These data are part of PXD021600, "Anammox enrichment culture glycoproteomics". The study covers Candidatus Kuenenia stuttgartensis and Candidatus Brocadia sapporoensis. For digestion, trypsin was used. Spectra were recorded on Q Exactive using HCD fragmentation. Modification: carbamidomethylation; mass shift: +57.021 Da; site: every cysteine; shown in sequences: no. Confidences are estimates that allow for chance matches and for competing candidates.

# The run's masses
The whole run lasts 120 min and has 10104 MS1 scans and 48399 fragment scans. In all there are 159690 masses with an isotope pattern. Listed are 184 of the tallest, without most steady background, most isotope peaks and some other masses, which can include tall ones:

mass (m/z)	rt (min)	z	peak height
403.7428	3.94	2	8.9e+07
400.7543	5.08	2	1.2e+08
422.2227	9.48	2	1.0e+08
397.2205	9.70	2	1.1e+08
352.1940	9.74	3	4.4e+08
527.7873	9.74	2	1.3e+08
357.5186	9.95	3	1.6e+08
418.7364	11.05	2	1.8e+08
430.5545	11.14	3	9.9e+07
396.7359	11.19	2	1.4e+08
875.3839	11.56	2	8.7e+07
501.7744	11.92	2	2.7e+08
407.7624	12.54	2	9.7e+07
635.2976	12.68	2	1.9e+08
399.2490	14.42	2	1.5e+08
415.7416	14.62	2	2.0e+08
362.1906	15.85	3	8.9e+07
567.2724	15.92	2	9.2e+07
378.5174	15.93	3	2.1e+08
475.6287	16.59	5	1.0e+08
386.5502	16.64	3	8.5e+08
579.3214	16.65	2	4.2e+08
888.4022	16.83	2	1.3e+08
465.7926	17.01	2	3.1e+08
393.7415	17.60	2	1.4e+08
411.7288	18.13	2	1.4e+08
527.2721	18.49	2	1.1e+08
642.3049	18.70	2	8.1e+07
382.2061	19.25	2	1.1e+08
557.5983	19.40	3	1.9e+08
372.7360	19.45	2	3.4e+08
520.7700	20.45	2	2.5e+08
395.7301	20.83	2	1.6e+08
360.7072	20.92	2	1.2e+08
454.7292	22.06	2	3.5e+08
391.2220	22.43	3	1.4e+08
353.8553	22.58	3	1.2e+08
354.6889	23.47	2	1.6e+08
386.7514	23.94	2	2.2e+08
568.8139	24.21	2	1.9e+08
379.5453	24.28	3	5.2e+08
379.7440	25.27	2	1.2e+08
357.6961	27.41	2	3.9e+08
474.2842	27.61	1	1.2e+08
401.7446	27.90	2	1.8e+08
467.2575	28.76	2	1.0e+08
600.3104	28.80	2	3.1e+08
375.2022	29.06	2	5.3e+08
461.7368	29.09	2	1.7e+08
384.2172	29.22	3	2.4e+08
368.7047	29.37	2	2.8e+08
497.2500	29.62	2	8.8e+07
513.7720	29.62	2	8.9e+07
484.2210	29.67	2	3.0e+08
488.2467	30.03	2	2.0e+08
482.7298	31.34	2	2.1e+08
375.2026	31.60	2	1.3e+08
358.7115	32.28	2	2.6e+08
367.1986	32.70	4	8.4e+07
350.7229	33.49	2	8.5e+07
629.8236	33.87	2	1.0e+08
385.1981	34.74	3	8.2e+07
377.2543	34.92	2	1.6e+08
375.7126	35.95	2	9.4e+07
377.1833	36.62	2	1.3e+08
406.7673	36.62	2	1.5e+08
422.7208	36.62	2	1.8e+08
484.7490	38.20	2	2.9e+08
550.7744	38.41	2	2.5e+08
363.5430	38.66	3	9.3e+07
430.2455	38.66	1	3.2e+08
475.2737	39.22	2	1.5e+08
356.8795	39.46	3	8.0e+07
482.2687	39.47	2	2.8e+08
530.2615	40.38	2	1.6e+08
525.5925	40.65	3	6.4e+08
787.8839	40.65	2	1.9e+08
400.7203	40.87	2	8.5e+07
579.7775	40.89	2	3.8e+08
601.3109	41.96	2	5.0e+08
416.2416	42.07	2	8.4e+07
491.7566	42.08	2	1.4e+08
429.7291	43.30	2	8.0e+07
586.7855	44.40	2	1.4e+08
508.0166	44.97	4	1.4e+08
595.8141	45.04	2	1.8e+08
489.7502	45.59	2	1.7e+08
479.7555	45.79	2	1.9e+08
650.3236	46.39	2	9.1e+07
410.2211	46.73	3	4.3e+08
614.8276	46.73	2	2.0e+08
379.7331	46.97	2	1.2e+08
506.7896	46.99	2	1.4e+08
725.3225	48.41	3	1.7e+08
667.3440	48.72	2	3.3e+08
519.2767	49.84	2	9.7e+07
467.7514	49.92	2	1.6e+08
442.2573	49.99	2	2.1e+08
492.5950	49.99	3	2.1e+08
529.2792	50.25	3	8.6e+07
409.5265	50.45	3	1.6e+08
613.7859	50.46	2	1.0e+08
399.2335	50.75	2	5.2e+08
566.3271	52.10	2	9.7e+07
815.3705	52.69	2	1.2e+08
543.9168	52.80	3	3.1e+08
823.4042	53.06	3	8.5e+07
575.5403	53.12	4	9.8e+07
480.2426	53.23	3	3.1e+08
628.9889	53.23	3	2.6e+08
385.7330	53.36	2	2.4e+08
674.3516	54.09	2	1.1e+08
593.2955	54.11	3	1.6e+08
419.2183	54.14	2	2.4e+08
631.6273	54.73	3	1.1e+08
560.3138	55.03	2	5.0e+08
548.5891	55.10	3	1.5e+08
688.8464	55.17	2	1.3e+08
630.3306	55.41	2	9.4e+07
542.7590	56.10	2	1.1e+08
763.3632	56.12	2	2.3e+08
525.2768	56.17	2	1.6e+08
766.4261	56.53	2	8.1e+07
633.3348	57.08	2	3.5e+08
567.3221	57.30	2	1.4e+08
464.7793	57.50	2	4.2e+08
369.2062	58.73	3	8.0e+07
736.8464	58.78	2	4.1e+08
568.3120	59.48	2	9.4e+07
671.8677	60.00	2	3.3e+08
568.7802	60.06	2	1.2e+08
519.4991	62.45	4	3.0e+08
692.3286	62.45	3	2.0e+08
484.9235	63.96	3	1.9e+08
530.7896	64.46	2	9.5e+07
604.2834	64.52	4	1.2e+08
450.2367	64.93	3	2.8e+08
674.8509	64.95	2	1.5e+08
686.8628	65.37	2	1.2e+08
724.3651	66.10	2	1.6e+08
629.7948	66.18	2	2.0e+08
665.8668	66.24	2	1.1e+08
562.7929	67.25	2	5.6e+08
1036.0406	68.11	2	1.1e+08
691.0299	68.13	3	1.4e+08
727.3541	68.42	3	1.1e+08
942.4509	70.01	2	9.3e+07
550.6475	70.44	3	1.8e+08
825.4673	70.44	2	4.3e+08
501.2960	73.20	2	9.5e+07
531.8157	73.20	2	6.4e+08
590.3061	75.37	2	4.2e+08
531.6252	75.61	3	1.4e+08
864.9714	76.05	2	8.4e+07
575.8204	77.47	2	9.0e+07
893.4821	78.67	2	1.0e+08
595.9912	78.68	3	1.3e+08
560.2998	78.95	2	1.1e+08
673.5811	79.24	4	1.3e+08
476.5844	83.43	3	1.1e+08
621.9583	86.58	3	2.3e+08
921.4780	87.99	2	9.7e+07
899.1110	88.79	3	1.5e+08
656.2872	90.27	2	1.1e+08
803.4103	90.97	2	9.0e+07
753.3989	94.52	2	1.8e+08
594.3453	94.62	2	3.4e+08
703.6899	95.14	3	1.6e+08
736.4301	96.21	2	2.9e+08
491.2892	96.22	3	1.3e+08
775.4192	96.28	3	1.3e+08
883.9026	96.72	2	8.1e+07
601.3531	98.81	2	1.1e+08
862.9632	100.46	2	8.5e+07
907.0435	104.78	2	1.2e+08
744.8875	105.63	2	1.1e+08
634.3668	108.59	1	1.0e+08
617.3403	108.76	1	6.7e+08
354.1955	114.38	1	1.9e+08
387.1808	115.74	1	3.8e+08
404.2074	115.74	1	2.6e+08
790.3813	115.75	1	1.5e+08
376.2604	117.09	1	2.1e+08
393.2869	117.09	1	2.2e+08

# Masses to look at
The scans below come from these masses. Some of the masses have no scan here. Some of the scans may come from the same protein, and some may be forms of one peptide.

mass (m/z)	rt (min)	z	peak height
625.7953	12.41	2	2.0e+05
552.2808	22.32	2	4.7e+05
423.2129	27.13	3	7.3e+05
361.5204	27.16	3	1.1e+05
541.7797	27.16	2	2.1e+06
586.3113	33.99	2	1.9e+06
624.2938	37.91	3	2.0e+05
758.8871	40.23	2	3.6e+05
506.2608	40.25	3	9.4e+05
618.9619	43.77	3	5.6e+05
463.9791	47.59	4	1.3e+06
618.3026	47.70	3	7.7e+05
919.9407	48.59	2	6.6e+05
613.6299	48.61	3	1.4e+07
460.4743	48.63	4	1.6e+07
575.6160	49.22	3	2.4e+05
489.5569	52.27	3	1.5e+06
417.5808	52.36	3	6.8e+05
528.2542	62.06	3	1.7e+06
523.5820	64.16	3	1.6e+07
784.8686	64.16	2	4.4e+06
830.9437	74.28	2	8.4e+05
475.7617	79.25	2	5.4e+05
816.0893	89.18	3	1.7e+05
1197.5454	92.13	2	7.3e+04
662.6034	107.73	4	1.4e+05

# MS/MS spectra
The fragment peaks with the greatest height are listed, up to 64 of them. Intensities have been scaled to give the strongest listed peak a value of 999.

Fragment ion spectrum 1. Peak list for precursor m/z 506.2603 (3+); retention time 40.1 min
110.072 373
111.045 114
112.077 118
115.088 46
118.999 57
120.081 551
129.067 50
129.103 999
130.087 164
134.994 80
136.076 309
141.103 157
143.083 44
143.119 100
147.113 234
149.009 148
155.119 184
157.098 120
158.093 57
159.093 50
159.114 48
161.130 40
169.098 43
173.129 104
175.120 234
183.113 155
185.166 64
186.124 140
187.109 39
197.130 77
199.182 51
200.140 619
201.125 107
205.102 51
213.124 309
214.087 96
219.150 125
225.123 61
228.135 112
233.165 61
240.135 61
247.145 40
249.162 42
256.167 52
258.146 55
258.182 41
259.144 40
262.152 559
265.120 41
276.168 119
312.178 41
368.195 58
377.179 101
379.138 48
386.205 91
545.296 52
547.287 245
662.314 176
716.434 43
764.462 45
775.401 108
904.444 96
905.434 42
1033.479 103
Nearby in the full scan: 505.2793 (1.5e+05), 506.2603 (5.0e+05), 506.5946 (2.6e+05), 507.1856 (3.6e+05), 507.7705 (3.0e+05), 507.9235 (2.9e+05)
Fragment ions:
y1-NH3+	158.093
y1+	175.120
a2+	200.140
b2+	228.135
y2+	262.152
y3+	377.179
internal AGKE	386.205
y5+	547.287
y6+	662.314
y7+	775.401
y8+	904.444
y9+	1033.479
Best hit: NIAGKEELDGIDSR
Certainty: 0.99
From: Branched-chain alpha-keto acid dehydrogenase, E1 component, alpha subunit (pdhA, Q1Q668, Kuenenia stuttgartiensis)

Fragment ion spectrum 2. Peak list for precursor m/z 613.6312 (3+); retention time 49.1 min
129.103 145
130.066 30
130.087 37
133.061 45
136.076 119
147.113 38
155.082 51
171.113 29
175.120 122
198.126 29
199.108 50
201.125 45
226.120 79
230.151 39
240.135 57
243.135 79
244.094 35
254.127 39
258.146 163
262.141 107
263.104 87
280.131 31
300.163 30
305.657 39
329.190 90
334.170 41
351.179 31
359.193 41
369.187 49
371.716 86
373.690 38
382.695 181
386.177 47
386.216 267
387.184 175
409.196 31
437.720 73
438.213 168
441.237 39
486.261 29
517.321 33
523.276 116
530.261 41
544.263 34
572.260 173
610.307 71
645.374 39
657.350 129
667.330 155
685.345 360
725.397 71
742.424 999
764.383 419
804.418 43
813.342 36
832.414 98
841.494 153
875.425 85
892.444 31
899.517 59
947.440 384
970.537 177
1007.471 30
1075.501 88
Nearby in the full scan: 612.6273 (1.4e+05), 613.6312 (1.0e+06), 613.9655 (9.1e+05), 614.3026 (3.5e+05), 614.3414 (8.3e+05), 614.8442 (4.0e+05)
Fragment ions:
internal PG	155.082
y1+	175.120
internal QP-CO	198.126
internal QP	226.120
internal DQ	244.094
b2-NH3+	254.127
y5++	262.141
internal FD	263.104
y6++	305.657
y7++	334.170
y4-NH3+	369.187
y8-H2O++	373.690
y8++	382.695
b3+	386.177
y4+	386.216
y9-H2O++	437.720
y9-NH3++	438.213
y5+	523.276
a4+	544.263
b4+	572.260
y6+	610.307
a5+	657.350
y7+	667.330
b5+	685.345
y8+	764.383
a6+	804.418
b6+	832.414
y9+	892.444
b7+	947.440
y10+	1007.471
b8+	1075.501
Best hit: NRDWLFDQPGSHGPGR
Certainty: 0.99
From: Conserved hypothetical (Monoheme) protein (c556, Q1PZD3, Kuenenia stuttgartiensis)

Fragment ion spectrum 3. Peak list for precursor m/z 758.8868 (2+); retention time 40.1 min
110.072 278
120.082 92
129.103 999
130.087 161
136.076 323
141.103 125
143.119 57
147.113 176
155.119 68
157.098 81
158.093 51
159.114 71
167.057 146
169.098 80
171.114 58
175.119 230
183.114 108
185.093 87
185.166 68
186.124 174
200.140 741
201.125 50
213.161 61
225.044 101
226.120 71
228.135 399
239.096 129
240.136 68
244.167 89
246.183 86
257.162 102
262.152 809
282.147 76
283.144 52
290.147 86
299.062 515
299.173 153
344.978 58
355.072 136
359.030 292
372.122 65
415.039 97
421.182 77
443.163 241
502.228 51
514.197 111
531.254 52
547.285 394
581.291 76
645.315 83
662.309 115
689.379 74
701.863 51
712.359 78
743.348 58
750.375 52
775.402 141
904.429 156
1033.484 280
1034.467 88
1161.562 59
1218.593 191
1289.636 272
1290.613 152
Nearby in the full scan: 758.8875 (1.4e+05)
The same neutral mass as scan 1, in a different charge state and at about the same time. The peaks in common include scan 1's b2+, y1+, y2+, y5+, y6+, y7+, y8+ and y9+.
Fragment ions:
internal GI-CO	143.119
y1-NH3+	158.093
internal GI	171.114
y1+	175.119
internal GK	186.124
a2+	200.140
b2+	228.135
internal AGK	257.162
y2+	262.152
b3-NH3+	282.147
b3+	299.173
y5+	547.285
y10++	581.291
y12++	645.315
y6+	662.309
y13++	701.863
p-NH3++	750.375
y7+	775.402
y8+	904.429
y9+	1033.484
y10+	1161.562
y11+	1218.593
y12+	1289.636
Best hit: NIAGKEELDGIDSR
Certainty: 0.99
From: Branched-chain alpha-keto acid dehydrogenase, E1 component, alpha subunit (pdhA, Q1Q668, Kuenenia stuttgartiensis)

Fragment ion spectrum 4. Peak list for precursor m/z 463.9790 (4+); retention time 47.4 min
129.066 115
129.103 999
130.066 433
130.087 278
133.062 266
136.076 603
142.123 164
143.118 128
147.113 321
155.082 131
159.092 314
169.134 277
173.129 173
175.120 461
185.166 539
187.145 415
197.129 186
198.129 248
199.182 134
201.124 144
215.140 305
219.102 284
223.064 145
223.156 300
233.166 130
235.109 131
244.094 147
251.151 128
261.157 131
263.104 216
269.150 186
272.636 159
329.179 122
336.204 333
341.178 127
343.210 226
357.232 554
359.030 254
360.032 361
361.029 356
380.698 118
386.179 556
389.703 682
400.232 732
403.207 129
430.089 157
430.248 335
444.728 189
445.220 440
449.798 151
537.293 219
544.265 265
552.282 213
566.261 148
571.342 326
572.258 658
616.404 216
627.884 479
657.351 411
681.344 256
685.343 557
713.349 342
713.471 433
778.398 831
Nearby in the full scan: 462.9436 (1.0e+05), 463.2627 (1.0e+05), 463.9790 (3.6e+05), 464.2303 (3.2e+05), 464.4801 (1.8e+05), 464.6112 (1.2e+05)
Compared with scan 2, this peptide measures about 14.02 Da heavier. Shared peaks include that scan's b3+, b4+ and b5+. Moved by the same mass, divided by the ion's charge: that scan's y4+ to 400.232, y5+ to 537.293, y5++ to 269.150, y7+ to 681.344, y7++ to 341.178.
Fragment ions:
W immonium	159.092
y5++	269.150
y7++	341.178
y3+	343.210
y8-H2O++	380.698
b3+	386.179
y8++	389.703
y4+	400.232
y9-H2O++	444.728
y9-NH3++	445.220
y5+	537.293
a4+	544.265
b4+	572.258
a5+	657.351
y7+	681.344
b5+	685.343
y8+	778.398
Best hit: NRDWLFDQPGSHGPGR(me)
Certainty: 0.75
From: Conserved hypothetical (Monoheme) protein (c556, Q1PZD3, Kuenenia stuttgartiensis), if the peptide is right

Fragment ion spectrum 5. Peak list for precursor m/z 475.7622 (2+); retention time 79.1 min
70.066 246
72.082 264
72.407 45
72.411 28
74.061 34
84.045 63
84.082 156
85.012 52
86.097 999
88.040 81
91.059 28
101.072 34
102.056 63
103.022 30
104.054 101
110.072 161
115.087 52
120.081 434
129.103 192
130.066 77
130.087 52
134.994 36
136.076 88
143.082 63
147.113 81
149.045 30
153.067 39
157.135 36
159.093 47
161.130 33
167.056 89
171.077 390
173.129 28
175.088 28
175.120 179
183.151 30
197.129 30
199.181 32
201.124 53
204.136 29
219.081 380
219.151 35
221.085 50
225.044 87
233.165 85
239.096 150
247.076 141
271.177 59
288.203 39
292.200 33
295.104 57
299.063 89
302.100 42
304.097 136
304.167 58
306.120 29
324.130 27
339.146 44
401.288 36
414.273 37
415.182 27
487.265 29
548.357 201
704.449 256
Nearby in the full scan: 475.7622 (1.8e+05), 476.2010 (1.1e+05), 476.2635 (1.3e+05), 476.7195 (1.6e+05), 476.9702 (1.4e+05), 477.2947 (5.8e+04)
Fragment ions:
V immonium	72.082
L/I immonium	86.097
a1+	88.040
M immonium	104.054
F immonium	120.081
y1+	175.120
a2+	219.081
b2+	247.076
y2-NH3+	271.177
y2+	288.203
b3+	304.097
internal GVF	304.167
y3+	401.288
y4+	548.357
y6+	704.449
Best hit: DMGVFLIR
Certainty: 0.99
From: Branched-chain alpha-keto acid dehydrogenase, E1 component, alpha subunit (pdhA, Q1Q668, Kuenenia stuttgartiensis)

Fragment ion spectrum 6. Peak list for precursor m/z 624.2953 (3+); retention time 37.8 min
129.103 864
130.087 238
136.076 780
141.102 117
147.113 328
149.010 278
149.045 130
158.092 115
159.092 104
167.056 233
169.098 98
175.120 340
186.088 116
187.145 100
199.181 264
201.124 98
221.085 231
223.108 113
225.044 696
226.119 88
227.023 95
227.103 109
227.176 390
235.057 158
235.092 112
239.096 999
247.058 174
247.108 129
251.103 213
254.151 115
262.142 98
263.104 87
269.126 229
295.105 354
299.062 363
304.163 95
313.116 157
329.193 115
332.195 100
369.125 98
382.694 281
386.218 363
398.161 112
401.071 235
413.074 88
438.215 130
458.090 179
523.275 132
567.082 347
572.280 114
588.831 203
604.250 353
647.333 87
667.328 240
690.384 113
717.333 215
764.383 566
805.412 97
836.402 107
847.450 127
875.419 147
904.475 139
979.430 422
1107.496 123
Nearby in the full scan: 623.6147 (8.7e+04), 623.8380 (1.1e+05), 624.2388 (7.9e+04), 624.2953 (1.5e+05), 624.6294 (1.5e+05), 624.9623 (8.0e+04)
Compared with scan 2, the neutral mass is about 31.99 Da heavier. Shared peaks include scan 2's y1+, y4+, y5+, y5++, y7+, y8+ and y8++. Shifted by that mass: scan 2's b4+ to 604.250, b5+ to 717.333, b7+ to 979.430, b8+ to 1107.496.
Fragment ions:
y1-NH3+	158.092
W immonium	159.092
y1+	175.120
y5++	262.142
y3+	329.193
y8++	382.694
y4+	386.218
y9-NH3++	438.215
y5+	523.275
b4+	604.250
y7+	667.328
b5+	717.333
y8+	764.383
y9-NH3+	875.419
b7+	979.430
b8+	1107.496
Best hit: NRDW(diox)LFDQPGSHGPGR
Certainty: 0.85
From: Conserved hypothetical (Monoheme) protein (c556, Q1PZD3, Kuenenia stuttgartiensis)

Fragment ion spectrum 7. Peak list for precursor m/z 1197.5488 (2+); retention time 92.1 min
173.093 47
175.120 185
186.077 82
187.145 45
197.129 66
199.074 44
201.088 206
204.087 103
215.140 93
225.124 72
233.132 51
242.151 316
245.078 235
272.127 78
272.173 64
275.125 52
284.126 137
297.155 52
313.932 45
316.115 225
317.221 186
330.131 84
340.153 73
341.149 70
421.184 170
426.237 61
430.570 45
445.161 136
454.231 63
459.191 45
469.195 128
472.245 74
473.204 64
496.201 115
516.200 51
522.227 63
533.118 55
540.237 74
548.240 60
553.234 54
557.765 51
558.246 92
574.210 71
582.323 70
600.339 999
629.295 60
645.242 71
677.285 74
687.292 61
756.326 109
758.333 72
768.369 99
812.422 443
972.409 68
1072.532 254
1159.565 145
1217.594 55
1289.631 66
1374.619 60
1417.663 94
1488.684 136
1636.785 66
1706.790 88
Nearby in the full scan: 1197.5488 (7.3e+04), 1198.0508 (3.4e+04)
Fragment ions:
internal EA-CO	173.093
internal EA	201.088
a2+	215.140
b2-H2O+	225.124
internal DE	245.078
internal AEA	272.127
internal DPA	284.126
internal DEA	316.115
y3+	317.221
internal EAE	330.131
b3-H2O+	340.153
internal PADG	341.149
internal DEAE	445.161
internal PADGL	454.231
b4-H2O+	469.195
internal PYPD	473.204
b5-H2O+	540.237
internal PDPADG	553.234
b5+	558.246
y6-H2O+	582.323
y6+	600.339
b6+	687.292
b7+	758.333
y8+	812.422
y10+	1072.532
y11+	1159.565
y13+	1417.663
y14+	1488.684
y16+	1706.790
Best hit: EIDEAEAFAEESPYPDPADGLK with an M+1 precursor
Certainty: 0.90
From: Branched-chain alpha-keto acid dehydrogenase, E1 component, alpha subunit (pdhA, Q1Q668, Kuenenia stuttgartiensis)

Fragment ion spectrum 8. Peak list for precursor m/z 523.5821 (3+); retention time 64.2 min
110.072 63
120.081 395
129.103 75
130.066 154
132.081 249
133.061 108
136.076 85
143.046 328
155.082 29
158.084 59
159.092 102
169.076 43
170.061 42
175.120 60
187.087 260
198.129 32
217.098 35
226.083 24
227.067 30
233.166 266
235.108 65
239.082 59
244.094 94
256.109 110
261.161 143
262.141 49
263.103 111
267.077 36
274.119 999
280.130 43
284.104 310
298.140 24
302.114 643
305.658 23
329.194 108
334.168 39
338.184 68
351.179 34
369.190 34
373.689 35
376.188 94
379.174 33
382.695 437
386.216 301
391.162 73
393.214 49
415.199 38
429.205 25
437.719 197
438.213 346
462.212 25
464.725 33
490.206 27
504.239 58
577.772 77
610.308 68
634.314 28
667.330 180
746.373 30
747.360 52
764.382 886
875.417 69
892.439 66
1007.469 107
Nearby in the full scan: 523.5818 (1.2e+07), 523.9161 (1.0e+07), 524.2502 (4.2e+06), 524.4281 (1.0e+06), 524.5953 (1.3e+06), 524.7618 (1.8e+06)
Compared with scan 2, this peptide measures about 270.15 Da lighter. Recurring here: scan 2's y6+, y6++, y7+, y7++, y8+, y8++, y9+ and y10+. Shifted by that mass: scan 2's b4+ to 302.114 (b2+ here), b5+ to 415.199 (b3+ here).
Fragment ions:
H immonium	110.072
F immonium	120.081
internal PG	155.082
W immonium	159.092
y1+	175.120
internal LF-CO	233.166
internal FD-CO	235.108
internal DQ	244.094
internal LF	261.161
y5++	262.141
internal FD	263.103
a2+	274.119
b2-H2O+	284.104
b2+	302.114
y6++	305.658
y3+	329.194
y7++	334.168
y4-NH3+	369.190
y8-H2O++	373.689
internal LFD	376.188
internal PGSH	379.174
y8++	382.695
y4+	386.216
internal FDQ	391.162
b3+	415.199
y9-H2O++	437.719
y9-NH3++	438.213
y10++	504.239
y11++	577.772
y6+	610.308
y12++	634.314
y7+	667.330
y8-H2O+	746.373
y8-NH3+	747.360
y8+	764.382
y9-NH3+	875.417
y9+	892.439
y10+	1007.469
Best hit: DWLFDQPGSHGPGR
Certainty: 0.99
From: Conserved hypothetical (Monoheme) protein (c556, Q1PZD3, Kuenenia stuttgartiensis)

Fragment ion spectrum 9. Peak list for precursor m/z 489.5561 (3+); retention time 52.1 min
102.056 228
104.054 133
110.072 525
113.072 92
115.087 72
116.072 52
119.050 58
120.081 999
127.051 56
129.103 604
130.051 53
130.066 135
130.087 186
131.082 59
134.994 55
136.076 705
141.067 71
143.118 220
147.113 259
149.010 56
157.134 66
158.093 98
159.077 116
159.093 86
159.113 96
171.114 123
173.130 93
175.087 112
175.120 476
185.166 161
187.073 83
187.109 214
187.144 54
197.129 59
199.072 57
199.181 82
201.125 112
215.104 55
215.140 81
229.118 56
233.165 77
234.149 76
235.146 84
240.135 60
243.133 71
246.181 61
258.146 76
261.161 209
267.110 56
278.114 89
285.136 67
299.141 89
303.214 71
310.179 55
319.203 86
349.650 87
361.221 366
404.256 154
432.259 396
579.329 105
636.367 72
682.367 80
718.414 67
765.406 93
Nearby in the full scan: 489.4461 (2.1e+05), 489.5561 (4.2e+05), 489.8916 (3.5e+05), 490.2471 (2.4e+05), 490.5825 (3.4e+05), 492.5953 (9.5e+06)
Fragment ions:
E immonium	102.056
M immonium	104.054
H immonium	110.072
F immonium	120.081
y1-NH3+	158.093
y1+	175.120
internal ASV-H2O	240.135
internal ASV	258.146
y3+	361.221
y4+	432.259
y5+	579.329
Best hit: GDFHEGMNFASVR
Certainty: 0.90
From: Branched-chain alpha-keto acid dehydrogenase, E1 component, alpha subunit (pdhA, Q1Q668, Kuenenia stuttgartiensis)

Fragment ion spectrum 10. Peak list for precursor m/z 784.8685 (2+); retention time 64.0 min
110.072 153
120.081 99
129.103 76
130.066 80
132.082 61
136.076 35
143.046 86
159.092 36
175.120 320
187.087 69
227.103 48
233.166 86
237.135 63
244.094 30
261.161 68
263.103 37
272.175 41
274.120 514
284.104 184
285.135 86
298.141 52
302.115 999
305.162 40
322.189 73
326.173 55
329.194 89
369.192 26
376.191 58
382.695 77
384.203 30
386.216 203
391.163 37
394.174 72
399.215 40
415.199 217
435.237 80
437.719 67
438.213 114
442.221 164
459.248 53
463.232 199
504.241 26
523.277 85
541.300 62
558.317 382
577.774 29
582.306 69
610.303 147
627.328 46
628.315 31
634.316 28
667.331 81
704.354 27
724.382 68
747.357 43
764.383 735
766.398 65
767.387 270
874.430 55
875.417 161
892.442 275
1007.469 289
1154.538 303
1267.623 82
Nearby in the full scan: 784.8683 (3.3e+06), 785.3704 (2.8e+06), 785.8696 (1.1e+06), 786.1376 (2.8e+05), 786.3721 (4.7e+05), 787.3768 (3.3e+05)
Same neutral mass as scan 8, at another charge and at about the same time. The peaks in common include scan 8's y7+, y8+, y8++, y9+, y10+, y10++, y11++ and y12++.
Fragment ions:
H immonium	110.072
F immonium	120.081
W immonium	159.092
y1+	175.120
internal LF-CO	233.166
internal DQ	244.094
internal LF	261.161
internal FD	263.103
a2+	274.120
b2-H2O+	284.104
b2+	302.115
y3+	329.194
y4-NH3+	369.192
internal LFD	376.191
y8++	382.695
y4+	386.216
internal FDQ	391.163
b3+	415.199
y9-H2O++	437.719
y9-NH3++	438.213
y10++	504.241
y5+	523.277
y11++	577.774
y6+	610.303
y12++	634.316
y7+	667.331
y8-NH3+	747.357
y8+	764.383
y9-H2O+	874.430
y9-NH3+	875.417
y9+	892.442
y10+	1007.469
y11+	1154.538
y12+	1267.623
Best hit: DWLFDQPGSHGPGR
Certainty: 0.99
From: Conserved hypothetical (Monoheme) protein (c556, Q1PZD3, Kuenenia stuttgartiensis)

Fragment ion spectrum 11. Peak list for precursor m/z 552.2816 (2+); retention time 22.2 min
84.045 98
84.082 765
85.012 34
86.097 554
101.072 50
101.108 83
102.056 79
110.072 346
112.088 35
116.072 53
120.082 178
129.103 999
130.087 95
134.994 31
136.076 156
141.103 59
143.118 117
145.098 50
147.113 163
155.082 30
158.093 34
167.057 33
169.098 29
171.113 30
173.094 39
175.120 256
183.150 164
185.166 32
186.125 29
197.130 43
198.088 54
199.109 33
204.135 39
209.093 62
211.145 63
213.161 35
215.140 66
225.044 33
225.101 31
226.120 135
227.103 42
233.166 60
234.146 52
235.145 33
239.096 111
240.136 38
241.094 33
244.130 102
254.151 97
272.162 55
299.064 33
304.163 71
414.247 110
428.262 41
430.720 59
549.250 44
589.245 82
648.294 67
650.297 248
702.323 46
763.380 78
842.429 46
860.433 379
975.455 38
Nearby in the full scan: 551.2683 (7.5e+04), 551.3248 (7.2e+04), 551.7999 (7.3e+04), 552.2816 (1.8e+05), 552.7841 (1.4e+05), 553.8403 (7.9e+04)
Fragment ions:
E-H2O immonium	84.045
K-NH3 immonium	84.082
L/I immonium	86.097
a1+	101.108
E immonium	102.056
R-NH3 immonium	112.088
y1-NH3+	158.093
y1+	175.120
b2-H2O+	226.120
b2-NH3+	227.103
b2+	244.130
y2+	304.163
y7++	430.720
y4+	549.250
y5+	650.297
y6+	763.380
y7-H2O+	842.429
y7+	860.433
y8+	975.455
Best hit: KDPITNMER
Certainty: 0.99
From: Branched-chain alpha-keto acid dehydrogenase, E1 component, alpha subunit (pdhA, Q1Q668, Kuenenia stuttgartiensis)

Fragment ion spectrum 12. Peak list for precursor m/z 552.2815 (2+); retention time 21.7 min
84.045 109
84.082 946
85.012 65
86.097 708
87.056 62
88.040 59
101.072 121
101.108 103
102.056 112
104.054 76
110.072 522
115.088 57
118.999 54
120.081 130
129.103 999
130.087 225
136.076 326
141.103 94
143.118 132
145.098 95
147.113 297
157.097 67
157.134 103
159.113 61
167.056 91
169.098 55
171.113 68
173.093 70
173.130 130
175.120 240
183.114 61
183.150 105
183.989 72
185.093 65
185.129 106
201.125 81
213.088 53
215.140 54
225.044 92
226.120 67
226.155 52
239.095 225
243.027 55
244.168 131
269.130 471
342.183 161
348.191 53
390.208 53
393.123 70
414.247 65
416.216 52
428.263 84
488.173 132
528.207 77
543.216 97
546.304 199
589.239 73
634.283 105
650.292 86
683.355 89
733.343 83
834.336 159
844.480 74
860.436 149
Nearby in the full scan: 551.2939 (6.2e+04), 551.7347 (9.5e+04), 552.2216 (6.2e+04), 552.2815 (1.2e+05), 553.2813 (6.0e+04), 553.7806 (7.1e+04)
Same precursor as scan 11 and at about the same time. Recurring here: that scan's y1+, y5+ and y7+.
Fragment ions:
E-H2O immonium	84.045
K-NH3 immonium	84.082
L/I immonium	86.097
N immonium	87.056
D immonium	88.040
a1+	101.108
E immonium	102.056
M immonium	104.054
y1+	175.120
b2-H2O+	226.120
y5+	650.292
y7+	860.436
Best hit: KDPITNMER
Certainty: 0.90
From: Branched-chain alpha-keto acid dehydrogenase, E1 component, alpha subunit (pdhA, Q1Q668, Kuenenia stuttgartiensis)

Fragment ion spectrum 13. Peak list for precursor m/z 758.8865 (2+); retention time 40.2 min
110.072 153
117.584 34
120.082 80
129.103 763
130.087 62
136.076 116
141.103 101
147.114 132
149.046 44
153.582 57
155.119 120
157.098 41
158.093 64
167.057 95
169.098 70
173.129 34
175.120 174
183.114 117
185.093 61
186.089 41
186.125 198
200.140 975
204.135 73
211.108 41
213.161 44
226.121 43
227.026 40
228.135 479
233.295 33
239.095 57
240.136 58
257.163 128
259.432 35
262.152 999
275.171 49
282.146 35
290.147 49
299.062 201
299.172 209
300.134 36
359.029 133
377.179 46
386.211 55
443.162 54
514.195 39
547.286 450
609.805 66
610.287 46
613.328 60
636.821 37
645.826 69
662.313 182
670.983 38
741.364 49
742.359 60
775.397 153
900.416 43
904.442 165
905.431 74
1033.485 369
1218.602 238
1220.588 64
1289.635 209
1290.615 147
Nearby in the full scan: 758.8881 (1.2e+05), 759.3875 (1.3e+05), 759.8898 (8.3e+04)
The same precursor as scan 3 and at about the same time. Recurring here: scan 3's y2+, y5+, y6+, y7+, y8+, y9+, y11+ and y12+.
Fragment ions:
y1-NH3+	158.093
y1+	175.120
internal GK	186.125
a2+	200.140
b2-NH3+	211.108
b2+	228.135
internal AGK	257.163
y2+	262.152
b3-NH3+	282.146
b3+	299.172
y3+	377.179
y5+	547.286
y11++	609.805
b6+	613.328
y6+	662.313
y7+	775.397
y8+	904.442
y9+	1033.485
y11+	1218.602
y12+	1289.635
Best hit: NIAGKEELDGIDSR
Certainty: 0.99
From: Branched-chain alpha-keto acid dehydrogenase, E1 component, alpha subunit (pdhA, Q1Q668, Kuenenia stuttgartiensis)

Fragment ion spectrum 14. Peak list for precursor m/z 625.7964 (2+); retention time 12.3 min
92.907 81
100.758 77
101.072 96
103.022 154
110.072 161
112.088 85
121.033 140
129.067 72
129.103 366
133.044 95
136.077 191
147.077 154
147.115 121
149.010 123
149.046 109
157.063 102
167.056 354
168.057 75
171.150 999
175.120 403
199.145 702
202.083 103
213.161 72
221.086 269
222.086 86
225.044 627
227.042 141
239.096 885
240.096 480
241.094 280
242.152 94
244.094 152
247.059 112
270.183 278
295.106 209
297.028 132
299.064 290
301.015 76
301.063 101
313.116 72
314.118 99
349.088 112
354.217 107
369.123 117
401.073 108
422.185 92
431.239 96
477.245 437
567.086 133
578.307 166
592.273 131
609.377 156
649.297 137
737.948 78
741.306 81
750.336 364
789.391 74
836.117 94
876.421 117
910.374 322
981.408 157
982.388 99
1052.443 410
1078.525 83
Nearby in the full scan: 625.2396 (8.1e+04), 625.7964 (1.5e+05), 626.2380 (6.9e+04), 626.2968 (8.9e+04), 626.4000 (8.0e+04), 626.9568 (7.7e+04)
Fragment ions:
R-NH3 immonium	112.088
C(cam) immonium	133.044
a2+	171.150
y1+	175.120
b2+	199.145
internal VAA	242.152
b3+	270.183
y5+	477.245
y6+	592.273
y7+	649.297
y8+	750.336
y9+	910.374
y10+	981.408
y11+	1052.443
Best hit: VVAACTGDGGTSR
Certainty: 0.99
From: Branched-chain alpha-keto acid dehydrogenase, E1 component, alpha subunit (pdhA, Q1Q668, Kuenenia stuttgartiensis)

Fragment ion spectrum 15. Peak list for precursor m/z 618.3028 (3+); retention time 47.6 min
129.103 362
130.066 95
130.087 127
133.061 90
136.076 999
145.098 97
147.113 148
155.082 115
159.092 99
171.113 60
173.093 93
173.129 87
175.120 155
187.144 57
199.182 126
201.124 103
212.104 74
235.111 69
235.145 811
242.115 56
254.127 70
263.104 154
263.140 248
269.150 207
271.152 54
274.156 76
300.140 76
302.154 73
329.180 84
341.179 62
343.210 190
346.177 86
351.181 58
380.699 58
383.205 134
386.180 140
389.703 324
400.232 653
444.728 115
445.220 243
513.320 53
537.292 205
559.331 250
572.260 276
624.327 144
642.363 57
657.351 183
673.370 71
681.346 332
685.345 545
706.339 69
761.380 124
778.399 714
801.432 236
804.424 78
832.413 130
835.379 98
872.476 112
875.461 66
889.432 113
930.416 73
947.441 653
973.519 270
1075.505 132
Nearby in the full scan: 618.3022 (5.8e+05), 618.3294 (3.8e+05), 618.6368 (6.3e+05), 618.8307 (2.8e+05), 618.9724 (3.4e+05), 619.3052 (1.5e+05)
Fragment ions:
internal PG	155.082
W immonium	159.092
internal GPG	212.104
internal FD-CO	235.111
internal PGS	242.115
b2-NH3+	254.127
internal FD	263.104
y5++	269.150
b2+	271.152
y7++	341.179
y3+	343.210
y8-H2O++	380.699
y4-NH3+	383.205
b3+	386.180
y8++	389.703
y4+	400.232
y9-H2O++	444.728
y9-NH3++	445.220
y5+	537.292
b4+	572.260
y6+	624.327
a5+	657.351
y7+	681.346
b5+	685.345
y8-NH3+	761.380
y8+	778.399
a6+	804.424
b6+	832.413
y9-NH3+	889.432
b7-NH3+	930.416
b7+	947.441
b8+	1075.505
Best hit: NRDWLFDQPGSHGPGR(me)
Certainty: 0.45
From: Conserved hypothetical (Monoheme) protein (c556, Q1PZD3, Kuenenia stuttgartiensis), if the peptide is right

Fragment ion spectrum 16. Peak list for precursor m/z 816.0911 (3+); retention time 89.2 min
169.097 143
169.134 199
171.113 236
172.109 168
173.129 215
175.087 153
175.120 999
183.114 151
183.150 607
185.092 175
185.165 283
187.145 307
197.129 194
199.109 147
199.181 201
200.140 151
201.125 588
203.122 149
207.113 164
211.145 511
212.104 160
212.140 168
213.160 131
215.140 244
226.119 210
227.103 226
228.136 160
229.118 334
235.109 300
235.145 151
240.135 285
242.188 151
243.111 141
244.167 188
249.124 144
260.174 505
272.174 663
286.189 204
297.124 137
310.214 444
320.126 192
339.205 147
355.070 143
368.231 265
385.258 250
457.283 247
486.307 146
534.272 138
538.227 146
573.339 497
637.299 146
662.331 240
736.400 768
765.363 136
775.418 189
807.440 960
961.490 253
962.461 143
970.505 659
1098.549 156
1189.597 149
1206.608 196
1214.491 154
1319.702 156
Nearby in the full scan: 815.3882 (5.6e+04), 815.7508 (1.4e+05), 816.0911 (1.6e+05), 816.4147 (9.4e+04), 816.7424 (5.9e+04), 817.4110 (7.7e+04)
Fragment ions:
y1+	175.120
y4-NH3++	235.145
b2+	242.188
internal PIV	310.214
y3-NH3+	368.231
y3+	385.258
internal PIVF	457.283
y4+	486.307
y5+	573.339
y6+	736.400
y7+	807.440
y8+	970.505
Best hit: KLPIVFFCNNNQYAYSTPLR with an M+1 precursor
Certainty: 0.85
From: Branched-chain alpha-keto acid dehydrogenase, E1 component, alpha subunit (pdhA, Q1Q668, Kuenenia stuttgartiensis)

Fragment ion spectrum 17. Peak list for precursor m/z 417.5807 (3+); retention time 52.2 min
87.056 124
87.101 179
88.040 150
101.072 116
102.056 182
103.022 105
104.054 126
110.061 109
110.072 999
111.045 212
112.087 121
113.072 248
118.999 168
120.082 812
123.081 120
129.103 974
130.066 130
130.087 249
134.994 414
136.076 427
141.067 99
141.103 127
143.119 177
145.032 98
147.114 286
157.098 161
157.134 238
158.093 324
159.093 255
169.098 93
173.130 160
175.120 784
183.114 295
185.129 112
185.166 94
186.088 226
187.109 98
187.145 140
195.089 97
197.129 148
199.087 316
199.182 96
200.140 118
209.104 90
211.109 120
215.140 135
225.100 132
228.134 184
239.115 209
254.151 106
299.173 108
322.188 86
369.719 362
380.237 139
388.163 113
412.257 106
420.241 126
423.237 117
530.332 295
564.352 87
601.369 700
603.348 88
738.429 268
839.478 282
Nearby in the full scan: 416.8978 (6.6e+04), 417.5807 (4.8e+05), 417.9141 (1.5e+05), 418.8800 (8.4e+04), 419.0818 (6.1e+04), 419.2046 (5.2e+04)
Fragment ions:
N immonium	87.056
E immonium	102.056
H immonium	110.072
R-NH3 immonium	112.087
y1-NH3+	158.093
y1+	175.120
a2+	200.140
b2-NH3+	211.109
b2+	228.134
b3+	299.173
internal HAL	322.188
y6++	369.719
b4+	412.257
y7++	420.241
internal ALTH	423.237
y4+	530.332
y5+	601.369
y6+	738.429
y7+	839.478
Best hit: LNALTHALLER
Certainty: 0.99
From: NADPH-dependent FMN reductase-like domain-containing protein (kustc0961, Q1PWU6, Kuenenia stuttgartiensis)

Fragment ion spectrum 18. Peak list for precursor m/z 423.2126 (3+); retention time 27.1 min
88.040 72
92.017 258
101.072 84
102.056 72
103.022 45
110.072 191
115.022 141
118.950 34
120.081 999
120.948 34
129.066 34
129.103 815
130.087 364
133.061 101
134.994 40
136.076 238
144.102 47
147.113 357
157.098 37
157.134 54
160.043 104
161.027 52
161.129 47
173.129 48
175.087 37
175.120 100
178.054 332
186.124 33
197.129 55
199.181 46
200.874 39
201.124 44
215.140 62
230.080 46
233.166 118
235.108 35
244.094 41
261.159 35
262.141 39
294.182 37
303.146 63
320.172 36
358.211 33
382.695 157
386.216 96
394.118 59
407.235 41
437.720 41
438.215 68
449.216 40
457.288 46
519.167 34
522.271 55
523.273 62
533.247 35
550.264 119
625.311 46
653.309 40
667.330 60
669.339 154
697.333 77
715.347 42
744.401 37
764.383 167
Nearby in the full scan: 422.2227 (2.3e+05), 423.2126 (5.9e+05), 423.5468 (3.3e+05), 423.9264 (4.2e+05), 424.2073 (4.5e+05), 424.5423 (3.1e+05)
Relative to scan 10, this peptide measures about 301.11 Da lighter. Recurring here: that scan's y1+, y4+, y5+, y7+, y8+ and y8++.
Fragment ions:
D immonium	88.040
Q immonium	101.072
H immonium	110.072
F immonium	120.081
y1+	175.120
a2+	233.166
b2+	261.159
y5++	262.141
y8++	382.695
y4+	386.216
y9-H2O++	437.720
y9-NH3++	438.215
y5+	523.273
internal PGSHGP	533.247
y7+	667.330
y8+	764.383
Best hit: LFDQPGSHGPGR
Certainty: 0.75
From: Conserved hypothetical (Monoheme) protein (c556, Q1PZD3, Kuenenia stuttgartiensis), if the peptide is right

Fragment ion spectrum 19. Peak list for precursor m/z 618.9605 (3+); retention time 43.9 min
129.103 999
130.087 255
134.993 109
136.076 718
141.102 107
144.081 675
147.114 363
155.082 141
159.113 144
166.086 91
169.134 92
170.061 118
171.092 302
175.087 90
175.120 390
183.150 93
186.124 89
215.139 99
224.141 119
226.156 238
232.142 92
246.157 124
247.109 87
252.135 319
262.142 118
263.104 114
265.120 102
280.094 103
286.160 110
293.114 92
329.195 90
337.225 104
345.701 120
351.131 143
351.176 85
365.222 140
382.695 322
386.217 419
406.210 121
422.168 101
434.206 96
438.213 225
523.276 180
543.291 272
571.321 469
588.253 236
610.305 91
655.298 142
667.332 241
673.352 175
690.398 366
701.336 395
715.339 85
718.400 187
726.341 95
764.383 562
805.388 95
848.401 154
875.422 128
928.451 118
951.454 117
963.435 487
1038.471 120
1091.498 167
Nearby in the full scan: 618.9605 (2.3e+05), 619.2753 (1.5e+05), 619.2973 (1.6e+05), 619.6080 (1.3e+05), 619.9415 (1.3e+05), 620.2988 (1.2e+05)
Against scan 2, the neutral mass is about 15.99 Da heavier. Recurring here: scan 2's y1+, y4+, y5+, y5++, y6+, y7+, y8+ and y8++. Moved by the same mass: scan 2's b4+ to 588.253, b5+ to 701.336, b6+ to 848.401, b7+ to 963.435, b8+ to 1091.498.
Fragment ions:
y1+	175.120
y2+	232.142
y5++	262.142
y3+	329.195
b5++	351.176
y8++	382.695
y4+	386.217
y9-NH3++	438.213
y5+	523.276
b4+	588.253
y6+	610.305
y7+	667.332
b5+	701.336
y13-H2O++	726.341
y8+	764.383
b6+	848.401
y9-NH3+	875.422
b7+	963.435
b8+	1091.498
Best hit: NRDW(ox)LFDQPGSHGPGR
Certainty: 0.70
From: Conserved hypothetical (Monoheme) protein (c556, Q1PZD3, Kuenenia stuttgartiensis), if the peptide is right

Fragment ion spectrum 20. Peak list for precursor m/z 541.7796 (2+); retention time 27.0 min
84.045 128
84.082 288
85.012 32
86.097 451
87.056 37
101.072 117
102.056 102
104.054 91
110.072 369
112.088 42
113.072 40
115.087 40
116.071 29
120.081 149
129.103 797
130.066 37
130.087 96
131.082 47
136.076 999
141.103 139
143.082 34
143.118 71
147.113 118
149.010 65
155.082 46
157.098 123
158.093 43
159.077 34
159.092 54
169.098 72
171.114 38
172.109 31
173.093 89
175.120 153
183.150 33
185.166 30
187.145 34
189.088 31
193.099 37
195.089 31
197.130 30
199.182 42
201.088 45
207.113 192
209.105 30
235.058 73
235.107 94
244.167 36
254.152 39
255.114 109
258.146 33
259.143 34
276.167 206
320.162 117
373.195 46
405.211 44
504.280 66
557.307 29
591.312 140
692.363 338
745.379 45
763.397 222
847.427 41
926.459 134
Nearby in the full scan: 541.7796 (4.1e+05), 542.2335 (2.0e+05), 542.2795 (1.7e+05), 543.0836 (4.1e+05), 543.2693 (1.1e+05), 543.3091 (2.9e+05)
Fragment ions:
E-H2O immonium	84.045
E immonium	102.056
R-NH3 immonium	112.088
a2+	129.103
Y immonium	136.076
internal AT-H2O	155.082
b2+	157.098
y1-NH3+	158.093
internal AT	173.093
y1+	175.120
internal TS	189.088
internal YA-CO	207.113
internal YA	235.107
y2-NH3+	259.143
y2+	276.167
b3+	320.162
y7-H2O++	373.195
y3+	405.211
y4+	504.280
y5+	591.312
y6+	692.363
y7+	763.397
y8+	926.459
Best hit: GVYATSVETR
Certainty: 0.99
From: Branched-chain alpha-keto acid dehydrogenase, E1 component, alpha subunit (pdhA, Q1Q668, Kuenenia stuttgartiensis)

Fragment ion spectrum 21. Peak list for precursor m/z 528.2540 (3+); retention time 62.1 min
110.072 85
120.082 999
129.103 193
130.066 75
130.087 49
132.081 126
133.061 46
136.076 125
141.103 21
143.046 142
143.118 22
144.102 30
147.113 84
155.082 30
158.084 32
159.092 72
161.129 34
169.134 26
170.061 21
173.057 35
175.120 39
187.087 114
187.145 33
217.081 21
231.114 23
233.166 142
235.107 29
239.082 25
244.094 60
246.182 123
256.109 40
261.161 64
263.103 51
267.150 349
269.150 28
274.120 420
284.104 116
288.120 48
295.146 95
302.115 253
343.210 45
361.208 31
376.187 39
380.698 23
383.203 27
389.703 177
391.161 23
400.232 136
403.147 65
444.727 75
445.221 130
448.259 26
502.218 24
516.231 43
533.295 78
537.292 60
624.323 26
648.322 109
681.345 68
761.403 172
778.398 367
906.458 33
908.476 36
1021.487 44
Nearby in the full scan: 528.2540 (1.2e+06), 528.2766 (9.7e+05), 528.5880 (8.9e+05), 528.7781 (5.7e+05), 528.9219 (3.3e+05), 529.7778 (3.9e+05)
Against scan 8, this peptide measures about 14.02 Da heavier. Shared peaks include that scan's b2+. Shifted by that mass, divided by the ion's charge: that scan's y3+ to 343.210, y4+ to 400.232, y5++ to 269.150, y6+ to 624.323, y7+ to 681.345.
Fragment ions:
H immonium	110.072
F immonium	120.082
internal PG	155.082
W immonium	159.092
internal LF-CO	233.166
internal FD-CO	235.107
internal DQ	244.094
internal LF	261.161
internal FD	263.103
y5++	269.150
a2+	274.120
b2-H2O+	284.104
b2+	302.115
y3+	343.210
internal LFD	376.187
y8-H2O++	380.698
y4-NH3+	383.203
y8++	389.703
internal FDQ	391.161
y4+	400.232
y9-H2O++	444.727
y9-NH3++	445.221
y5+	537.292
y6+	624.323
y7+	681.345
y8+	778.398
y9+	906.458
y10+	1021.487
Best hit: DWLFDQPGSHGPGR(me)
Certainty: 0.60
From: Conserved hypothetical (Monoheme) protein (c556, Q1PZD3, Kuenenia stuttgartiensis), if the peptide is right

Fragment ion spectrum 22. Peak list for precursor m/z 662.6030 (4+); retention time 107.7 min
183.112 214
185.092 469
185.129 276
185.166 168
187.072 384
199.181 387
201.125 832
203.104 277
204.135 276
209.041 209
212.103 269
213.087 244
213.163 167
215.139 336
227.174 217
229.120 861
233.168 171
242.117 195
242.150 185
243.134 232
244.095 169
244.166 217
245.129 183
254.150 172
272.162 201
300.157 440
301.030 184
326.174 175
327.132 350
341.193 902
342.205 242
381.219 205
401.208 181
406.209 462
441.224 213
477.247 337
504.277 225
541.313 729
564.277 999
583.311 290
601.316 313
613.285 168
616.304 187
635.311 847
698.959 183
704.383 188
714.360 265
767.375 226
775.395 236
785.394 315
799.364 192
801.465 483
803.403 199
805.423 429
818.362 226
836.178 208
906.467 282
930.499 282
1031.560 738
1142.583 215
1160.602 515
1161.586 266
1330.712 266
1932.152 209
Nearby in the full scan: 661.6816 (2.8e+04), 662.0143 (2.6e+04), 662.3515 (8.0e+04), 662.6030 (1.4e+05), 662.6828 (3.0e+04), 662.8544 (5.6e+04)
Fragment ions:
b2-H2O+	185.092
b2+	203.104
y2+	204.135
internal TGL-H2O	254.150
internal TGL	272.162
internal EGL	300.157
y3+	341.193
internal ILD	342.205
internal TEGL	401.208
y5+	541.313
b6-H2O+	583.311
b6+	601.316
b7-H2O+	714.360
b8-H2O+	785.394
y7+	801.465
b8+	803.403
y8+	930.499
y9+	1031.560
y10-H2O+	1142.583
y10+	1160.602
y12+	1330.712
Best hit: TTEGLVMAILDATGLETEFISLHGK with an M+1 precursor
Certainty: 0.90
From: NADPH-dependent FMN reductase-like domain-containing protein (kustc0961, Q1PWU6, Kuenenia stuttgartiensis)

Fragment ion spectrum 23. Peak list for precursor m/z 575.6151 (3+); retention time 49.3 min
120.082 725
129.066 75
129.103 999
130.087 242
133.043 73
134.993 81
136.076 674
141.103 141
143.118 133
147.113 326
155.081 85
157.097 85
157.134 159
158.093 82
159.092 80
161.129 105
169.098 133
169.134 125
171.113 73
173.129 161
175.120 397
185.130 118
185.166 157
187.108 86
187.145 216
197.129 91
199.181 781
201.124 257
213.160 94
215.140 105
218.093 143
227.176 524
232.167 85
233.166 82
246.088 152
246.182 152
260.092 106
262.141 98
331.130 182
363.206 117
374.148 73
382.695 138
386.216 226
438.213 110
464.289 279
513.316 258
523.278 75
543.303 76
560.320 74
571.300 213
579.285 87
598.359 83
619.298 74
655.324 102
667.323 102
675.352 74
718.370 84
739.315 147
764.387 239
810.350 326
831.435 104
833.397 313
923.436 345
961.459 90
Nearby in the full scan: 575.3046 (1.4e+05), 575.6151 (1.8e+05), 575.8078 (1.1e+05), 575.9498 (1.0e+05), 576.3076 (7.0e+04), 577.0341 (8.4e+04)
Against scan 2, the neutral mass is about 114.05 Da lighter. Shared peaks include scan 2's y1+, y4+, y5+, y5++, y7+, y8+ and y8++. Shifted by that mass: scan 2's b5+ to 571.300 (b4+ here), b6+ to 718.370 (b5+ here), b7+ to 833.397 (b6+ here), b8+ to 961.459 (b7+ here).
Fragment ions:
F immonium	120.082
y1-NH3+	158.093
W immonium	159.092
y1+	175.120
y5++	262.141
y8++	382.695
y4+	386.216
y9-NH3++	438.213
y5+	523.278
a4+	543.303
b4+	571.300
y7+	667.323
b5+	718.370
y8+	764.387
b6+	833.397
b7+	961.459
Best hit: RDWLFDQPGSHGPGR
Certainty: 0.99
From: Conserved hypothetical (Monoheme) protein (c556, Q1PZD3, Kuenenia stuttgartiensis)

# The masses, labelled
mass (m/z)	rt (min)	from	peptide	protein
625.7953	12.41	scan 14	VVAACTGDGGTSR	pdhA
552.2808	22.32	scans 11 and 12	KDPITNMER	pdhA
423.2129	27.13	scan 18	LFDQPGSHGPGR (uncertain)	c556, if the peptide is right
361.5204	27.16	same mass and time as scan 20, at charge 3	GVYATSVETR	pdhA
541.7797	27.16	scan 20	GVYATSVETR	pdhA
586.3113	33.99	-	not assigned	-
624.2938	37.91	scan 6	NRDW(diox)LFDQPGSHGPGR	c556
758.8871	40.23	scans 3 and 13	NIAGKEELDGIDSR	pdhA
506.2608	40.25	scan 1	NIAGKEELDGIDSR	pdhA
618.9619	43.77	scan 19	NRDW(ox)LFDQPGSHGPGR (uncertain)	c556, if the peptide is right
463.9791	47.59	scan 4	NRDWLFDQPGSHGPGR(me) (uncertain)	c556, if the peptide is right
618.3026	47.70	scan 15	NRDWLFDQPGSHGPGR(me) (only a guess)	c556, if the peptide is right
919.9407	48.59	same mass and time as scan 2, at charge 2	NRDWLFDQPGSHGPGR	c556
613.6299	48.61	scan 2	NRDWLFDQPGSHGPGR	c556
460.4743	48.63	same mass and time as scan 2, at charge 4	NRDWLFDQPGSHGPGR	c556
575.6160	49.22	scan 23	RDWLFDQPGSHGPGR	c556
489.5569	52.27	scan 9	GDFHEGMNFASVR	pdhA
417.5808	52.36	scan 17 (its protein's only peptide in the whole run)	LNALTHALLER	NADPH-dependent FMN reductase-like domain-containing protein (Q1PWU6) (rests on one peptide)
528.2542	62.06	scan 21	DWLFDQPGSHGPGR(me) (uncertain)	c556, if the peptide is right
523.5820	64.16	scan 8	DWLFDQPGSHGPGR	c556
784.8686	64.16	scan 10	DWLFDQPGSHGPGR	c556
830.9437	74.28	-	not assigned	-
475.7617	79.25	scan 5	DMGVFLIR	pdhA
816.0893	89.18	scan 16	KLPIVFFCNNNQYAYSTPLR with an M+1 precursor	pdhA
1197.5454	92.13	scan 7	EIDEAEAFAEESPYPDPADGLK with an M+1 precursor	pdhA
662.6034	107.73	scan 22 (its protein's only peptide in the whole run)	TTEGLVMAILDATGLETEFISLHGK with an M+1 precursor	NADPH-dependent FMN reductase-like domain-containing protein (Q1PWU6) (rests on one peptide)

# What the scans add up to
- Scans 1, 3, 5, 7, 9, 11, 12, 13, 14, 16 and 20: 8 peptides of Branched-chain alpha-keto acid dehydrogenase, E1 component, alpha subunit (pdhA, Q1Q668, Kuenenia stuttgartiensis). These scans cover residues 67-74, 138-183, 263-271, 277-290 and 294-325 of its 325 residues.
- Scans 2, 6, 8, 10 and 23: 3 peptides of Conserved hypothetical (Monoheme) protein (c556, Q1PZD3, Kuenenia stuttgartiensis). These scans cover residues 167-182 of its 182 residues. Scans 4, 15, 18, 19 and 21 may belong here too.
- Scans 17 and 22: 2 peptides of NADPH-dependent FMN reductase-like domain-containing protein (kustc0961, Q1PWU6, Kuenenia stuttgartiensis). These scans cover residues 23-47 and 94-104 of its 231 residues.